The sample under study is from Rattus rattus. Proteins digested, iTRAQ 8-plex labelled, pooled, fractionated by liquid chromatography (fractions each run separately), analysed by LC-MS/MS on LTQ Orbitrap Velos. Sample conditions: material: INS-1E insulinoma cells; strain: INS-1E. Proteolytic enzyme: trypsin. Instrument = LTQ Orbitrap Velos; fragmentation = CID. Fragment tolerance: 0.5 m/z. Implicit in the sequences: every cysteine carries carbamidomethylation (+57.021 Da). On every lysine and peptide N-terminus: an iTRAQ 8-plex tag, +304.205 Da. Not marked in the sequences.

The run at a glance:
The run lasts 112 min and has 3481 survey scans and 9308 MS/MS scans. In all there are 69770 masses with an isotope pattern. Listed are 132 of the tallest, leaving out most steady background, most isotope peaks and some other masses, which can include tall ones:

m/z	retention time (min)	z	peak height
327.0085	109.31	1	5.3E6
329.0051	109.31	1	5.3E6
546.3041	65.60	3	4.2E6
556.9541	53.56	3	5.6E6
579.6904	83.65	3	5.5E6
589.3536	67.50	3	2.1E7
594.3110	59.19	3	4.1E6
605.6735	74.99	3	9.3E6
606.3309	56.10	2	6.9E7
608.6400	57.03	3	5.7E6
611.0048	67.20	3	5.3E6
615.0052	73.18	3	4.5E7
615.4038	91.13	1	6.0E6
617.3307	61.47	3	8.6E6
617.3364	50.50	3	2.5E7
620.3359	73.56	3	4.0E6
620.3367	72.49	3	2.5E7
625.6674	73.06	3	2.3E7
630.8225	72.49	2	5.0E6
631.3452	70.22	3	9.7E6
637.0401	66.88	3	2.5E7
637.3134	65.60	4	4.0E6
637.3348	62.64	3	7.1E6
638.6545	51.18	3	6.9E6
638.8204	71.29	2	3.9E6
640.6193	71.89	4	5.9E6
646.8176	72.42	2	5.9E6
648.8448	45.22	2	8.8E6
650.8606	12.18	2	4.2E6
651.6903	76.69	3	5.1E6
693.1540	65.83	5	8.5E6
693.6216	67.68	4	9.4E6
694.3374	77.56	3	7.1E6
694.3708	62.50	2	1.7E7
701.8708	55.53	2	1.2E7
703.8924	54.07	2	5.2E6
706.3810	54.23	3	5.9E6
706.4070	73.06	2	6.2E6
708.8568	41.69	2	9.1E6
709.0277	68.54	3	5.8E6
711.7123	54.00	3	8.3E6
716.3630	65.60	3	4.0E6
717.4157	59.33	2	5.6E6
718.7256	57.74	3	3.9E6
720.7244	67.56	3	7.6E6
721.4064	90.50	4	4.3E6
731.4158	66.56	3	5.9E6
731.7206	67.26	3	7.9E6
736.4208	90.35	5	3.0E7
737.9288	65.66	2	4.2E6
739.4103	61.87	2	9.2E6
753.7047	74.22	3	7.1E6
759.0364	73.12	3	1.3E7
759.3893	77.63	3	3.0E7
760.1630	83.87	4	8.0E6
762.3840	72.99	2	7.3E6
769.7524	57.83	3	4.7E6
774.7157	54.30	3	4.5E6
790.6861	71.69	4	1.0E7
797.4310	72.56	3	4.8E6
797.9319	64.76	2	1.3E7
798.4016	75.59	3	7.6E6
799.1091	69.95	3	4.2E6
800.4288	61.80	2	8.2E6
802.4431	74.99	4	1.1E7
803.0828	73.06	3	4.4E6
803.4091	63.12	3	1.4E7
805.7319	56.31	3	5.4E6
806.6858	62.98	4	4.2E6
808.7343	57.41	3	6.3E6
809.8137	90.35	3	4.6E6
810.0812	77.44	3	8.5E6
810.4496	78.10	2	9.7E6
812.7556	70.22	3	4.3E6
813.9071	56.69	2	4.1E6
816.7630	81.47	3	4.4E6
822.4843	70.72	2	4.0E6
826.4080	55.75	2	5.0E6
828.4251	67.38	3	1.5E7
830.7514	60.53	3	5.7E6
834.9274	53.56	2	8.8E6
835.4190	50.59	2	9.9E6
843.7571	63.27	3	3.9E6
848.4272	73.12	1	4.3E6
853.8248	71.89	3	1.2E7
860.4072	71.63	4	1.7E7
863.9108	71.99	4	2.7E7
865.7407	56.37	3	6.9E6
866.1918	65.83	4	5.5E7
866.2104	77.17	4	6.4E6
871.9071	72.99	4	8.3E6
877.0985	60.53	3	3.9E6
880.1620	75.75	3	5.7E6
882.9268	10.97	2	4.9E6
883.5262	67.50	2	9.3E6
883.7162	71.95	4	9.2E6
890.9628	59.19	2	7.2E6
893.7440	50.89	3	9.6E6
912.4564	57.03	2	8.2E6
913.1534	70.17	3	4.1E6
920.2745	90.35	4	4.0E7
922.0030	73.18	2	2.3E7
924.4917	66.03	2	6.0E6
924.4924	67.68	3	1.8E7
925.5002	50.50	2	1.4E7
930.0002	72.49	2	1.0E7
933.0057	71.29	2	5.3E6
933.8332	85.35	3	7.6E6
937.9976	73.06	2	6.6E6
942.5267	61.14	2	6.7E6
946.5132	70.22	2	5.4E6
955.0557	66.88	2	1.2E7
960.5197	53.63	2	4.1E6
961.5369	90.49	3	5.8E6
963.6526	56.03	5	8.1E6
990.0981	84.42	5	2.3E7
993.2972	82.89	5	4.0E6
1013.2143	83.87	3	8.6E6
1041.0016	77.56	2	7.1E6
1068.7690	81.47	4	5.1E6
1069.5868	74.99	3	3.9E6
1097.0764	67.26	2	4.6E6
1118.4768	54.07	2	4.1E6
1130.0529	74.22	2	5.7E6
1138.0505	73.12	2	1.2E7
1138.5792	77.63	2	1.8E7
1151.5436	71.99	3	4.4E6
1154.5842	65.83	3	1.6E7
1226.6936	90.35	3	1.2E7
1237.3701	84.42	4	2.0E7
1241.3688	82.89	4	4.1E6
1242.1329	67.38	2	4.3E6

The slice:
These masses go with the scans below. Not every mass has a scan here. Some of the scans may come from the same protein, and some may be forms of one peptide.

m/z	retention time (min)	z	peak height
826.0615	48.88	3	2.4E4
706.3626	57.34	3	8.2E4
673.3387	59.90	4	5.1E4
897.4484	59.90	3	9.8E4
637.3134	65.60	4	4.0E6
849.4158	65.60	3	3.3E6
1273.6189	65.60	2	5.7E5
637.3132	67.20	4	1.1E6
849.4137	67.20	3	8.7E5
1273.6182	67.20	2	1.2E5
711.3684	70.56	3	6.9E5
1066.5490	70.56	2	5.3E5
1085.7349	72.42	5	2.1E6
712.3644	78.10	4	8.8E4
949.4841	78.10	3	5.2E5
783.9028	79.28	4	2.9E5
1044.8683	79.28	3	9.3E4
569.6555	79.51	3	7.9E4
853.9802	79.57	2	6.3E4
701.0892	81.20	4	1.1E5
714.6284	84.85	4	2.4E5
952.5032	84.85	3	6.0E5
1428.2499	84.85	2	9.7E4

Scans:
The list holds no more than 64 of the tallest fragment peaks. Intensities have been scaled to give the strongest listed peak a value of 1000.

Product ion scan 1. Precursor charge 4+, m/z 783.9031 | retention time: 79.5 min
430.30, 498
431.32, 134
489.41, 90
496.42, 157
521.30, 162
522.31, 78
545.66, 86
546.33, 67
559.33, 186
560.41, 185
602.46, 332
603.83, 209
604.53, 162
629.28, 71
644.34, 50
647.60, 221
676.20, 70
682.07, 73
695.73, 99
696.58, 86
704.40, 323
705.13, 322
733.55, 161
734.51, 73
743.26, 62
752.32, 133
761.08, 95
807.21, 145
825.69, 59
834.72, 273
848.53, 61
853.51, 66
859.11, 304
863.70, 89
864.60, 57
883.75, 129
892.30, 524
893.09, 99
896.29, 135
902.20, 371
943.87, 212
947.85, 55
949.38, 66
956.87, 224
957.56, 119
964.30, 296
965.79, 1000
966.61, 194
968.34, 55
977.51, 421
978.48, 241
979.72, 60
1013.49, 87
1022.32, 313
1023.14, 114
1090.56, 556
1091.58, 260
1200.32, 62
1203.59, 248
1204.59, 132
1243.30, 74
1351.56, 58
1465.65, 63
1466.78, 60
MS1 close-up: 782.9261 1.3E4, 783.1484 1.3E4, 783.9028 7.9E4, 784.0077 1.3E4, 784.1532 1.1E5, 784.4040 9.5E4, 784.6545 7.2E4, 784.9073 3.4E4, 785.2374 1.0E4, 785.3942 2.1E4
Sequence: SEPDDELLFDFLNSSQKEPTGR
Assignment confidence: 99%
Other possibilities: none found
Marked peaks: 430.30 [y4]; 559.33 [y5]; 496.42 [y6^2]; 603.83 [y8^2]; 647.60 [y9^2]; 704.40 [y10^2]; 761.08 [y11^2]; 834.72 [y12^2]; 892.30 [y13^2]; 965.79 [y14^2]; 644.34 [y14^3]; 1022.32 [y15^2]; 682.07 [y15^3]; 521.30 [b2]; 848.53 [b5]; 977.51 [b6]; 489.41 [b6^2]; 1090.56 [b7]; 1203.59 [b8]; 602.46 [b8^2]; 1465.65 [b10]; 807.21 [b11^2]; 863.70 [b12^2]; 964.30 [b14^2]; 825.69 [y12-H2O^2]; 949.38 [a6]; 733.55 [b4 or b10^2]; 431.32 [y4 13C]; 978.48 [b6 13C]; 1091.58 [b7 13C]; 1204.59 [b8 13C]; 1466.78 [b10 13C]

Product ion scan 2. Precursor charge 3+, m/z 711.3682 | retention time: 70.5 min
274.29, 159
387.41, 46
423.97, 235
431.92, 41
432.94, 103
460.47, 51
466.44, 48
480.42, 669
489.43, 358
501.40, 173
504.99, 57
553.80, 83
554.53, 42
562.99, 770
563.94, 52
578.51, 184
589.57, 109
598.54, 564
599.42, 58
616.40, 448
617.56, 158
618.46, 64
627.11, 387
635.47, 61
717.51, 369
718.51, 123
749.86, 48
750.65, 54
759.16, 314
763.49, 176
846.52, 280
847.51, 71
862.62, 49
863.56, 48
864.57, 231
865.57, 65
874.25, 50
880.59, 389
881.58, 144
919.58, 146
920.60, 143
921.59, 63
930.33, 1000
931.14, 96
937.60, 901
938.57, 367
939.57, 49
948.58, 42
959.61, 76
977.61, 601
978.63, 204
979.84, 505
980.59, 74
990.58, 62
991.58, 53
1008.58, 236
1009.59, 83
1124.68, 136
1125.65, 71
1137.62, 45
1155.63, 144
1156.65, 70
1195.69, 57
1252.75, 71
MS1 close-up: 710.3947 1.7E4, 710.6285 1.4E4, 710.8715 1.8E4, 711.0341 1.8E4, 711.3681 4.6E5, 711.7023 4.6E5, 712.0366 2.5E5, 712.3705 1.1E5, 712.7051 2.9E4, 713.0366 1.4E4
Sequence: SADGQTLFAGYTDNLVR
Assignment confidence: 99%
Other possibilities: none found
Marked peaks: 274.29 [y2]; 387.41 [y3]; 501.40 [y4]; 616.40 [y5]; 717.51 [y6]; 880.59 [y7]; 937.60 [y8]; 1008.58 [y9]; 504.99 [y9^2]; 1155.63 [y10]; 635.47 [b4]; 763.49 [b5]; 864.57 [b6]; 432.94 [b6^2]; 977.61 [b7]; 489.43 [b7^2]; 1124.68 [b8]; 562.99 [b8^2]; 1195.69 [b9]; 598.54 [b9^2]; 1252.75 [b10]; 627.11 [b10^2]; 759.16 [b12^2]; 930.33 [b15^2]; 979.84 [b16^2]; 919.58 [y8-H2O]; 460.47 [y8-H2O^2]; 990.58 [y9-H2O]; 1137.62 [y10-H2O]; 846.52 [b6-H2O]; 959.61 [b7-H2O]; 553.80 [b8-H2O^2]; 589.57 [b9-H2O^2]; 578.51 [y10^2 or b3]; 617.56 [y5 13C]; 718.51 [y6 13C]; 865.57 [b6 13C]; 881.58 [y7 13C]; 938.57 [y8 13C]; 978.63 [b7 13C]; 1009.59 [y9 13C]; 1125.65 [b8 13C]; 1156.65 [y10 13C]

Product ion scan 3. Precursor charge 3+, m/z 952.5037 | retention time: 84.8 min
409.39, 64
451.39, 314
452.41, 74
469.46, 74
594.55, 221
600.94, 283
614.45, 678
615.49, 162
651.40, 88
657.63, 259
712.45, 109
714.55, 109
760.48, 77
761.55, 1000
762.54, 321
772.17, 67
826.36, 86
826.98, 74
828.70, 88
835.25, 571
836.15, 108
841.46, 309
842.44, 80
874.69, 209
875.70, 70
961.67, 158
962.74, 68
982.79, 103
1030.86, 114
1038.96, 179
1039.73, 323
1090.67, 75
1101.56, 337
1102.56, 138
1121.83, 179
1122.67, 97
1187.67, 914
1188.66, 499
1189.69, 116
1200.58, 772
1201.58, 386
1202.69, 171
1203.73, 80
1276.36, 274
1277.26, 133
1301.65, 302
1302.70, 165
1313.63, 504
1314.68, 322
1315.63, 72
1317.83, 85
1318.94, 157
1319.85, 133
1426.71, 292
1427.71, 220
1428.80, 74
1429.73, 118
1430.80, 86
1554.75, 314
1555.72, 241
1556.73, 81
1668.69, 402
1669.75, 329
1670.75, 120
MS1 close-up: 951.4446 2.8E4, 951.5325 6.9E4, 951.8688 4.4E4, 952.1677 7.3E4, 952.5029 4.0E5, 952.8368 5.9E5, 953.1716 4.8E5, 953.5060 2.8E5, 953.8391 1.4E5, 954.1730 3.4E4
Sequence: EYDEPYVLLQNPESLFYK
Assignment confidence: 99%
Other possibilities: none found
Marked peaks: 451.39 [y1]; 614.45 [y2]; 761.55 [y3]; 961.67 [y5]; 1090.67 [y6]; 1187.67 [y7]; 594.55 [y7^2]; 1301.65 [y8]; 651.40 [y8^2]; 1429.73 [y9]; 772.17 [y10^2]; 828.70 [y11^2]; 712.45 [b3]; 841.46 [b4]; 1101.56 [b6]; 1200.58 [b7]; 600.94 [b7^2]; 1313.63 [b8]; 657.63 [b8^2]; 1426.71 [b9]; 1554.75 [b10]; 1668.69 [b11]; 835.25 [b11^2]; 982.79 [b14-H2O^2]; 1038.96 [b15-H2O^2]; 874.69 [y4 or b12-H2O^2]; 1121.83 [b16^2 or y16-NH3^2]; 452.41 [y1 13C]; 615.49 [y2 13C]; 762.54 [y3 13C]; 842.44 [b4 13C]; 962.74 [y5 13C]; 1102.56 [b6 13C]; 1188.66 [y7 13C]; 1201.58 [b7 13C]; 1302.70 [y8 13C]; 1314.68 [b8 13C]; 1427.71 [b9 13C]; 1430.80 [y9 13C]; 1555.72 [b10 13C]; 1669.75 [b11 13C]

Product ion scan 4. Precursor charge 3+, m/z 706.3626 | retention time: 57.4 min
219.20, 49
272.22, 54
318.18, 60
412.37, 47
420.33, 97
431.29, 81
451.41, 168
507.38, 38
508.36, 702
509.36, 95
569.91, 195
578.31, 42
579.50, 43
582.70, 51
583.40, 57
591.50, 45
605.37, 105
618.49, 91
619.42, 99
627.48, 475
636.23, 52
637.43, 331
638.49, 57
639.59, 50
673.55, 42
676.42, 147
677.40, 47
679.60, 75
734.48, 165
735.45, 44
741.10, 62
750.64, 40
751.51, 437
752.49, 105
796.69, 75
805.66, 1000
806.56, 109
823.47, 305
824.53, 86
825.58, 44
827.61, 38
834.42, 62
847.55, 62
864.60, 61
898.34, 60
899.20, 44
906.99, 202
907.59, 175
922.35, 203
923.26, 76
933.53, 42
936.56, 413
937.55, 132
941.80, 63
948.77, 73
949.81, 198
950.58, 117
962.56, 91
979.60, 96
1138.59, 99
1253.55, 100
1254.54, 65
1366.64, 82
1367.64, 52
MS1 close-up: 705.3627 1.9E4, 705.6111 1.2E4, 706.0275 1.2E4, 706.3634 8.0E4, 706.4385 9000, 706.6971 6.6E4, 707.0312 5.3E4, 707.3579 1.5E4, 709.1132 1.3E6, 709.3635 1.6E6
Sequence: DGQAM[Oxidation]LW[Oxidation]DLNEGK
Assignment confidence: 90%
Other possibilities: none found
Marked peaks: 451.41 [y1]; 508.36 [y2]; 637.43 [y3]; 751.51 [y4]; 864.60 [y5]; 979.60 [y6]; 591.50 [y7^2]; 420.33 [b1]; 605.37 [b3]; 676.42 [b4]; 823.47 [b5]; 936.56 [b6]; 1138.59 [b7]; 569.91 [b7^2]; 1253.55 [b8]; 627.48 [b8^2]; 1366.64 [b9]; 741.10 [b10^2]; 805.66 [b11^2]; 619.42 [y3-H2O]; 734.48 [y4-NH3]; 847.55 [y5-NH3]; 962.56 [y6-NH3]; 618.49 [b8-H2O^2]; 509.36 [y2 13C]; 638.49 [y3 13C]; 677.40 [b4 13C]; 735.45 [y4-NH3 13C]; 752.49 [y4 13C]; 824.53 [b5 13C]; 937.55 [b6 13C]; 1254.54 [b8 13C]; 1367.64 [b9 13C]

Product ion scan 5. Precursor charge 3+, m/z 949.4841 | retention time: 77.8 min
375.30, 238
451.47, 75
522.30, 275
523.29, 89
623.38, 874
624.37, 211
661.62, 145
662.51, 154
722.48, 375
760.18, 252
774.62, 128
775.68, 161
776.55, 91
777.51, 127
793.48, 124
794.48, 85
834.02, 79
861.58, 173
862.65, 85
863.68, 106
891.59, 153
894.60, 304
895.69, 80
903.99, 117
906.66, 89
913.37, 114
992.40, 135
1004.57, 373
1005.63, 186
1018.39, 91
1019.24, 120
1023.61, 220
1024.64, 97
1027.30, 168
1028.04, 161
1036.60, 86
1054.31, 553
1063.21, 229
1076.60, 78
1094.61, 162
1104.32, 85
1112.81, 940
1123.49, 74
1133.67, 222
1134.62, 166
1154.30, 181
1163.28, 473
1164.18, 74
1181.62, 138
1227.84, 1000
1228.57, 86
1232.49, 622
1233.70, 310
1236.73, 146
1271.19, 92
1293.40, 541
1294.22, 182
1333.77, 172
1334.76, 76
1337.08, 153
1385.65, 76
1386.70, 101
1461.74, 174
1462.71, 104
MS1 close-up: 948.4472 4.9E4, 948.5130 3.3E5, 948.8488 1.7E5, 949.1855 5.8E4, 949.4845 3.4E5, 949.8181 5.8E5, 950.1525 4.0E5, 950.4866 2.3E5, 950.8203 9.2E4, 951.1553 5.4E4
Sequence: TELENIEVTQGM[Oxidation]SAETAVTFLSR
Assignment confidence: 99%
Other possibilities: none found
Marked peaks: 375.30 [y3]; 522.30 [y4]; 623.38 [y5]; 722.48 [y6]; 793.48 [y7]; 894.60 [y8]; 1023.61 [y9]; 1094.61 [y10]; 1181.62 [y11]; 1385.65 [y13]; 777.51 [b4]; 891.59 [b5]; 1004.57 [b6]; 1133.67 [b7]; 1333.77 [b9]; 1461.74 [b10]; 760.18 [b11^2]; 1063.21 [b17^2]; 1112.81 [b18^2]; 1163.28 [b19^2]; 1236.73 [b20^2]; 1293.40 [b21^2]; 1076.60 [y10-H2O]; 1054.31 [b17-H2O^2]; 1154.30 [b19-H2O^2]; 1227.84 [b20-H2O^2]; 523.29 [y4 13C]; 624.37 [y5 13C]; 895.69 [y8 13C]; 1024.64 [y9 13C]; 1134.62 [b7 13C]; 1334.76 [b9 13C]; 1462.71 [b10 13C]

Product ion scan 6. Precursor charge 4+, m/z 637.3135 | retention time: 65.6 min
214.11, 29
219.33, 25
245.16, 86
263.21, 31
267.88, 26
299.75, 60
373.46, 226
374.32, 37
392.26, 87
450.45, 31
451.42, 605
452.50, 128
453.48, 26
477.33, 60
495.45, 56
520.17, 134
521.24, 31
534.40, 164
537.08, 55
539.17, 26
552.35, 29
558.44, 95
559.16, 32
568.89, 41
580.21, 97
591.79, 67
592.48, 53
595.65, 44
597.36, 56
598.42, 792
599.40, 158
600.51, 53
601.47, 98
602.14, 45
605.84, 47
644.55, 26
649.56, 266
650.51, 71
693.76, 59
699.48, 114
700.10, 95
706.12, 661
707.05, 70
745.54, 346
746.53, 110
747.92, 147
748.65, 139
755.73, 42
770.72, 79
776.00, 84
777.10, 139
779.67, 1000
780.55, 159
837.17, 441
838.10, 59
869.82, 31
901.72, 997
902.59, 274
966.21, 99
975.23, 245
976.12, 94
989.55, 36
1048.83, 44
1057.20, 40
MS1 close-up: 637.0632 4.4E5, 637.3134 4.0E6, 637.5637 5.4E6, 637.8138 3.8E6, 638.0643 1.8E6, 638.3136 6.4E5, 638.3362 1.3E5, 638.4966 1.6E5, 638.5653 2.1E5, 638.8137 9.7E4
Sequence: DRSQLYDDLM[Oxidation]DEFM[Oxidation]K
Assignment confidence: 99%
Other possibilities: none found
Marked peaks: 451.42 [y1]; 598.42 [y2]; 299.75 [y2^2]; 745.54 [y3]; 373.46 [y3^2]; 989.55 [y5]; 495.45 [y5^2]; 568.89 [y6^2]; 534.40 [b6^2]; 591.79 [b7^2]; 649.56 [b8^2]; 706.12 [b9^2]; 779.67 [b10^2]; 837.17 [b11^2]; 901.72 [b12^2]; 975.23 [b13^2]; 1048.83 [b14^2]; 558.44 [b2-H2O]; 966.21 [b13-H2O^2]; 392.26 [a1]; 452.50 [y1 13C]; 599.40 [y2 13C]; 746.53 [y3 13C]

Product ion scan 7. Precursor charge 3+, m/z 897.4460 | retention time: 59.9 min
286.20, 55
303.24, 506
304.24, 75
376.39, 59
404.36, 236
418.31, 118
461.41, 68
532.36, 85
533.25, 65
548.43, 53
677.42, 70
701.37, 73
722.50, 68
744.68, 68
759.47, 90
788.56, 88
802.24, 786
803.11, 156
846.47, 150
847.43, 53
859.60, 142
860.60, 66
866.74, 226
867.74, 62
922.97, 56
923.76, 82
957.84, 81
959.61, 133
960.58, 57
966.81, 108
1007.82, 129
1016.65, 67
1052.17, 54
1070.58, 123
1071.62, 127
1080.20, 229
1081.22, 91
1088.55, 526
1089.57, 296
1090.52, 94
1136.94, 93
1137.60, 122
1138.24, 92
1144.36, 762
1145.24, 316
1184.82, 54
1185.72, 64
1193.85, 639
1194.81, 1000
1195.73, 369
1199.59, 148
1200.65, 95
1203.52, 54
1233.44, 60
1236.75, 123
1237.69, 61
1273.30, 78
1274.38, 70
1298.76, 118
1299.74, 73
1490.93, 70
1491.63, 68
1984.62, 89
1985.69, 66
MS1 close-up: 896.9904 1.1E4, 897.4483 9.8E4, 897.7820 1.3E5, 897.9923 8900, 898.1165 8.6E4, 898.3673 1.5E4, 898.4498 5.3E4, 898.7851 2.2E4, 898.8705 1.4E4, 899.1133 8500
Sequence: VGAGAGAAPFREVDEISPEDDQR
Assignment confidence: 99%
Other possibilities: none found
Marked peaks: 303.24 [y2]; 418.31 [y3]; 759.47 [y6]; 846.47 [y7]; 959.61 [y8]; 1088.55 [y9]; 1203.52 [y10]; 1080.20 [y20^2]; 1144.36 [y22^2]; 404.36 [b1]; 461.41 [b2]; 532.36 [b3]; 788.56 [b7]; 859.60 [b8]; 744.68 [b13^2]; 802.24 [b14^2]; 866.74 [b15^2]; 922.97 [b16^2]; 966.81 [b17^2]; 1136.94 [b20^2]; 1194.81 [b21^2]; 286.20 [y2-NH3]; 957.84 [b17-H2O^2]; 376.39 [a1]; 1070.58 [y9-H2O or b19-H2O^2]; 847.43 [y7 13C]; 860.60 [b8 13C]; 960.58 [y8 13C]; 1089.57 [y9 13C]

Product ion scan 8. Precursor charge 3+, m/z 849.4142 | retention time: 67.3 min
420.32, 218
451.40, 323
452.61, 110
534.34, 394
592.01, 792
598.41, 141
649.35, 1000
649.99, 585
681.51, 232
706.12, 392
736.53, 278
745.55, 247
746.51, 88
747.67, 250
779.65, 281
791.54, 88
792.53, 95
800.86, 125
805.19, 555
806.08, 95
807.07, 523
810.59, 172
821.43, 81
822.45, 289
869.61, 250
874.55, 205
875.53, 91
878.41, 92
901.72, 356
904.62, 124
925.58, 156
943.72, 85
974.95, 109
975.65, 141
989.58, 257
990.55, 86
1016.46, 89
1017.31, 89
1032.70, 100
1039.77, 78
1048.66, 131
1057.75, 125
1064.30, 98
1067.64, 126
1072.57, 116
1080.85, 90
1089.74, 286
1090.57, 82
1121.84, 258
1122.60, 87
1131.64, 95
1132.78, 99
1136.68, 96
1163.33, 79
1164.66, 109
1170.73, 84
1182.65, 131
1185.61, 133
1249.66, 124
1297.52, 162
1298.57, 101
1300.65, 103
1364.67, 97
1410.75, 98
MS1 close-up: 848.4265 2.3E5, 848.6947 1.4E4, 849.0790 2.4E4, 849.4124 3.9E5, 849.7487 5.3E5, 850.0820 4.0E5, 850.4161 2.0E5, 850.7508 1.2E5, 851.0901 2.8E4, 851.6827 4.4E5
Same neutral mass as scan 6, at another charge, but 2 min later. Recurring here: that scan's b10^2, b12^2, b13^2, b14^2, y1, y2, y3 and y5.
Sequence: DRSQLYDDLM[Oxidation]DEFM[Oxidation]K
Assignment confidence: 99%
Other possibilities: none found
Marked peaks: 451.40 [y1]; 598.41 [y2]; 745.55 [y3]; 874.55 [y4]; 989.58 [y5]; 1136.68 [y6]; 1249.66 [y7]; 1364.67 [y8]; 878.41 [y11^2]; 1064.30 [y14^2]; 420.32 [b1]; 791.54 [b4]; 904.62 [b5]; 1067.64 [b6]; 534.34 [b6^2]; 1182.65 [b7]; 592.01 [b7^2]; 649.35 [b8^2]; 1410.75 [b9]; 706.12 [b9^2]; 779.65 [b10^2]; 901.72 [b12^2]; 974.95 [b13^2]; 1048.66 [b14^2]; 1164.66 [b7-H2O]; 746.51 [y3 13C]; 875.53 [y4 13C]; 990.55 [y5 13C]

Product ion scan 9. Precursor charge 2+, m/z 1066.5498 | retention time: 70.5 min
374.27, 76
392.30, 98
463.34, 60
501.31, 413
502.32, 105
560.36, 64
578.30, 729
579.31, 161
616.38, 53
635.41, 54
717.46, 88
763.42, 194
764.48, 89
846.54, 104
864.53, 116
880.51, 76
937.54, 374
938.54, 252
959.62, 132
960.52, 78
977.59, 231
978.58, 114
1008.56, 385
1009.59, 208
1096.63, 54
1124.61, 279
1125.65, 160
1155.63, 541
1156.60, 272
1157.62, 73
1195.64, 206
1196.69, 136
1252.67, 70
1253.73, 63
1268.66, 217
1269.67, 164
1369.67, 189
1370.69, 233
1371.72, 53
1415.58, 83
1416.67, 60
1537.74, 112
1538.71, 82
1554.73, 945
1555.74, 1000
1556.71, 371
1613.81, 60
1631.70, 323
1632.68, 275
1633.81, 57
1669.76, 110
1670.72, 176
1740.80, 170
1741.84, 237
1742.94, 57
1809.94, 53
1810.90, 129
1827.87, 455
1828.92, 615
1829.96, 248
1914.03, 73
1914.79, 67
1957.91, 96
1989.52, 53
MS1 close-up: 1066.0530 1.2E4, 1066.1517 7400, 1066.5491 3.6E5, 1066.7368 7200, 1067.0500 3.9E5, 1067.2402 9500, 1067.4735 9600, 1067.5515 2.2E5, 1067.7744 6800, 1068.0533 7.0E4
The same neutral mass as scan 2, at another charge and at about the same time. Recurring here: that scan's b10, y4, y5, y6, y7, y8, y9 and y10.
Sequence: SADGQTLFAGYTDNLVR
Assignment confidence: 99%
Other possibilities: none found
Marked peaks: 501.31 [y4]; 616.38 [y5]; 717.46 [y6]; 880.51 [y7]; 937.54 [y8]; 1008.56 [y9]; 1155.63 [y10]; 1268.66 [y11]; 1369.67 [y12]; 1554.73 [y14]; 1669.76 [y15]; 1740.80 [y16]; 392.30 [b1]; 463.34 [b2]; 578.30 [b3]; 635.41 [b4]; 763.42 [b5]; 864.53 [b6]; 977.59 [b7]; 1124.61 [b8]; 1195.64 [b9]; 1252.67 [b10]; 1415.58 [b11]; 1631.70 [b13]; 1957.91 [b16]; 1537.74 [y14-NH3]; 560.36 [b3-H2O]; 846.54 [b6-H2O]; 959.62 [b7-H2O]; 1613.81 [b13-H2O]; 1096.63 [a8]; 502.32 [y4 13C]; 579.31 [b3 13C]; 764.48 [b5 13C]; 938.54 [y8 13C]; 978.58 [b7 13C]; 1009.59 [y9 13C]; 1125.65 [b8 13C]; 1156.60 [y10 13C]; 1196.69 [b9 13C]; 1253.73 [b10 13C]; 1269.67 [y11 13C]; 1416.67 [b11 13C]; 1538.71 [y14-NH3 13C]; 1555.74 [y14 13C]; 1632.68 [b13 13C]

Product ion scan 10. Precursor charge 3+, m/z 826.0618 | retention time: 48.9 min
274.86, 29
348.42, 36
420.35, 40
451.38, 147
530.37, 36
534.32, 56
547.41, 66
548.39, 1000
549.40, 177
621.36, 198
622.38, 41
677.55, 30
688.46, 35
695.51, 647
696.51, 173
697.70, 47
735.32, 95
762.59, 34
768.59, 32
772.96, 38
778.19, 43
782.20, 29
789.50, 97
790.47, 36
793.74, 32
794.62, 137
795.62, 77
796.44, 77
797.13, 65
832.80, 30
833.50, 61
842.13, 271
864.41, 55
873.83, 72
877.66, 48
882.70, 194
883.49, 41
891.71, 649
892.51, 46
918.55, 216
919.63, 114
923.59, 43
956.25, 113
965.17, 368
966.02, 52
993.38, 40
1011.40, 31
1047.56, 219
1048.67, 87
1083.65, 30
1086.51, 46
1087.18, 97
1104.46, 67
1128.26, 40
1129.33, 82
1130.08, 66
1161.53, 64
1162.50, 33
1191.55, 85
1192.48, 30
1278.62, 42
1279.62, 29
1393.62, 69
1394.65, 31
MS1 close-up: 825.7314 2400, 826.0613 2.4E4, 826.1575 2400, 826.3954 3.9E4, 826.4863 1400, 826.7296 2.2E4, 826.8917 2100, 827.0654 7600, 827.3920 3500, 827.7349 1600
Sequence: no confident match

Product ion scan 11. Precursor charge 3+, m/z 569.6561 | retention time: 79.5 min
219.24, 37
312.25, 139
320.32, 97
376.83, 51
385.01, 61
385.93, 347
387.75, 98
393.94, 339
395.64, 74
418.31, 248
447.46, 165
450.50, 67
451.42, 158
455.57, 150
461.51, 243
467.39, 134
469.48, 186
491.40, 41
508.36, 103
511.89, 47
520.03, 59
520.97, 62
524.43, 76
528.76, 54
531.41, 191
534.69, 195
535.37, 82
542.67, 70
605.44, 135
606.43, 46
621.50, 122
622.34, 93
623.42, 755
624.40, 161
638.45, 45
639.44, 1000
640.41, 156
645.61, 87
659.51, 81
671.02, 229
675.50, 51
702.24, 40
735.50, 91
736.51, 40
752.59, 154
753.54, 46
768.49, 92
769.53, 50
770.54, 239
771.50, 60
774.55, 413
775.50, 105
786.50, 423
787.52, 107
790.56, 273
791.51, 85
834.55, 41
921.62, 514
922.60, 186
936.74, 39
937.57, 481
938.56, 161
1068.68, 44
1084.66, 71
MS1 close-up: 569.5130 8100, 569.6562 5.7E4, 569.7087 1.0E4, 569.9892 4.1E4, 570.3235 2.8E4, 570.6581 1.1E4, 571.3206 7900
Sequence: LLQDM[Oxidation]DINRLR
Assignment confidence: 98%
Other possibilities: none found
Marked peaks: 786.50 [y6]; 393.94 [y6^2]; 467.39 [y7^2]; 645.61 [y10^2]; 418.31 [b1]; 531.41 [b2]; 659.51 [b3]; 774.55 [b4]; 921.62 [b5]; 461.51 [b5^2]; 768.49 [y6-H2O]; 623.42 [b8-H2O^2]; 769.53 [y6-H2O 13C]; 775.50 [b4 13C]; 787.52 [y6 13C]; 922.60 [b5 13C]

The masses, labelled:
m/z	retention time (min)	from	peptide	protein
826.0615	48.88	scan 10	unassigned	-
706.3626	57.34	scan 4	DGQAM[Oxidation]LW[Oxidation]DLNEGK	Rack1
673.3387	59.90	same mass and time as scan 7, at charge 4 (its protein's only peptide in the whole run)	VGAGAGAAPFREVDEISPEDDQR	Rbm15 (rests on one peptide)
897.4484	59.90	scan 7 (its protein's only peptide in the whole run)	VGAGAGAAPFREVDEISPEDDQR	Rbm15 (rests on one peptide)
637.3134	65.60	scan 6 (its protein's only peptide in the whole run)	DRSQLYDDLM[Oxidation]DEFM[Oxidation]K	Me2 (rests on one peptide)
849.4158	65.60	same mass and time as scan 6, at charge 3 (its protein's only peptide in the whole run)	DRSQLYDDLM[Oxidation]DEFM[Oxidation]K	Me2 (rests on one peptide)
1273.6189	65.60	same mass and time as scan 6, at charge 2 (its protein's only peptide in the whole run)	DRSQLYDDLM[Oxidation]DEFM[Oxidation]K	Me2 (rests on one peptide)
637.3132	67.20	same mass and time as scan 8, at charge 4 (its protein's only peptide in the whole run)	DRSQLYDDLM[Oxidation]DEFM[Oxidation]K	Me2 (rests on one peptide)
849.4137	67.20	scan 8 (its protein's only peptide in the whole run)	DRSQLYDDLM[Oxidation]DEFM[Oxidation]K	Me2 (rests on one peptide)
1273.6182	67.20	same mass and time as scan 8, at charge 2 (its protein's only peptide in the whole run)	DRSQLYDDLM[Oxidation]DEFM[Oxidation]K	Me2 (rests on one peptide)
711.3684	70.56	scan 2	SADGQTLFAGYTDNLVR	Rack1
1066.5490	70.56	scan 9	SADGQTLFAGYTDNLVR	Rack1
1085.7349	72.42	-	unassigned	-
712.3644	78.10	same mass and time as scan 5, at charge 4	TELENIEVTQGM[Oxidation]SAETAVTFLSR	a variant or close relative of Lrba
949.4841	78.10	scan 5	TELENIEVTQGM[Oxidation]SAETAVTFLSR	a variant or close relative of Lrba
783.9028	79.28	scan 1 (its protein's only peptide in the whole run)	SEPDDELLFDFLNSSQKEPTGR	Golga5 (rests on one peptide)
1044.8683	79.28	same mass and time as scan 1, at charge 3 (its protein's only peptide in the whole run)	SEPDDELLFDFLNSSQKEPTGR	Golga5 (rests on one peptide)
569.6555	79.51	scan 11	LLQDM[Oxidation]DINRLR	Lrba
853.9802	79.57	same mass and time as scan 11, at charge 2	LLQDM[Oxidation]DINRLR	Lrba
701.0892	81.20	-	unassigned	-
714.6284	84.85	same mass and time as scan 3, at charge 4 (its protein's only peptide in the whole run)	EYDEPYVLLQNPESLFYK	Abcc4 (rests on one peptide)
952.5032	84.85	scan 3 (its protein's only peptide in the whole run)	EYDEPYVLLQNPESLFYK	Abcc4 (rests on one peptide)
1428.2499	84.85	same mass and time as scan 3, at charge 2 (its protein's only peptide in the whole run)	EYDEPYVLLQNPESLFYK	Abcc4 (rests on one peptide)

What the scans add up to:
- Scans 2, 4 and 9: 2 peptides of Small ribosomal subunit protein RACK1 (Rack1, P63245, Rattus norvegicus). These scans cover residues 213-225 and 292-308 of its 317 residues.
- Scans 5 and 11: 2 peptides of Lipopolysaccharide-responsive and beige-like anchor protein (Lrba, A0A0G2JYR4, Rattus norvegicus) or of its close relatives.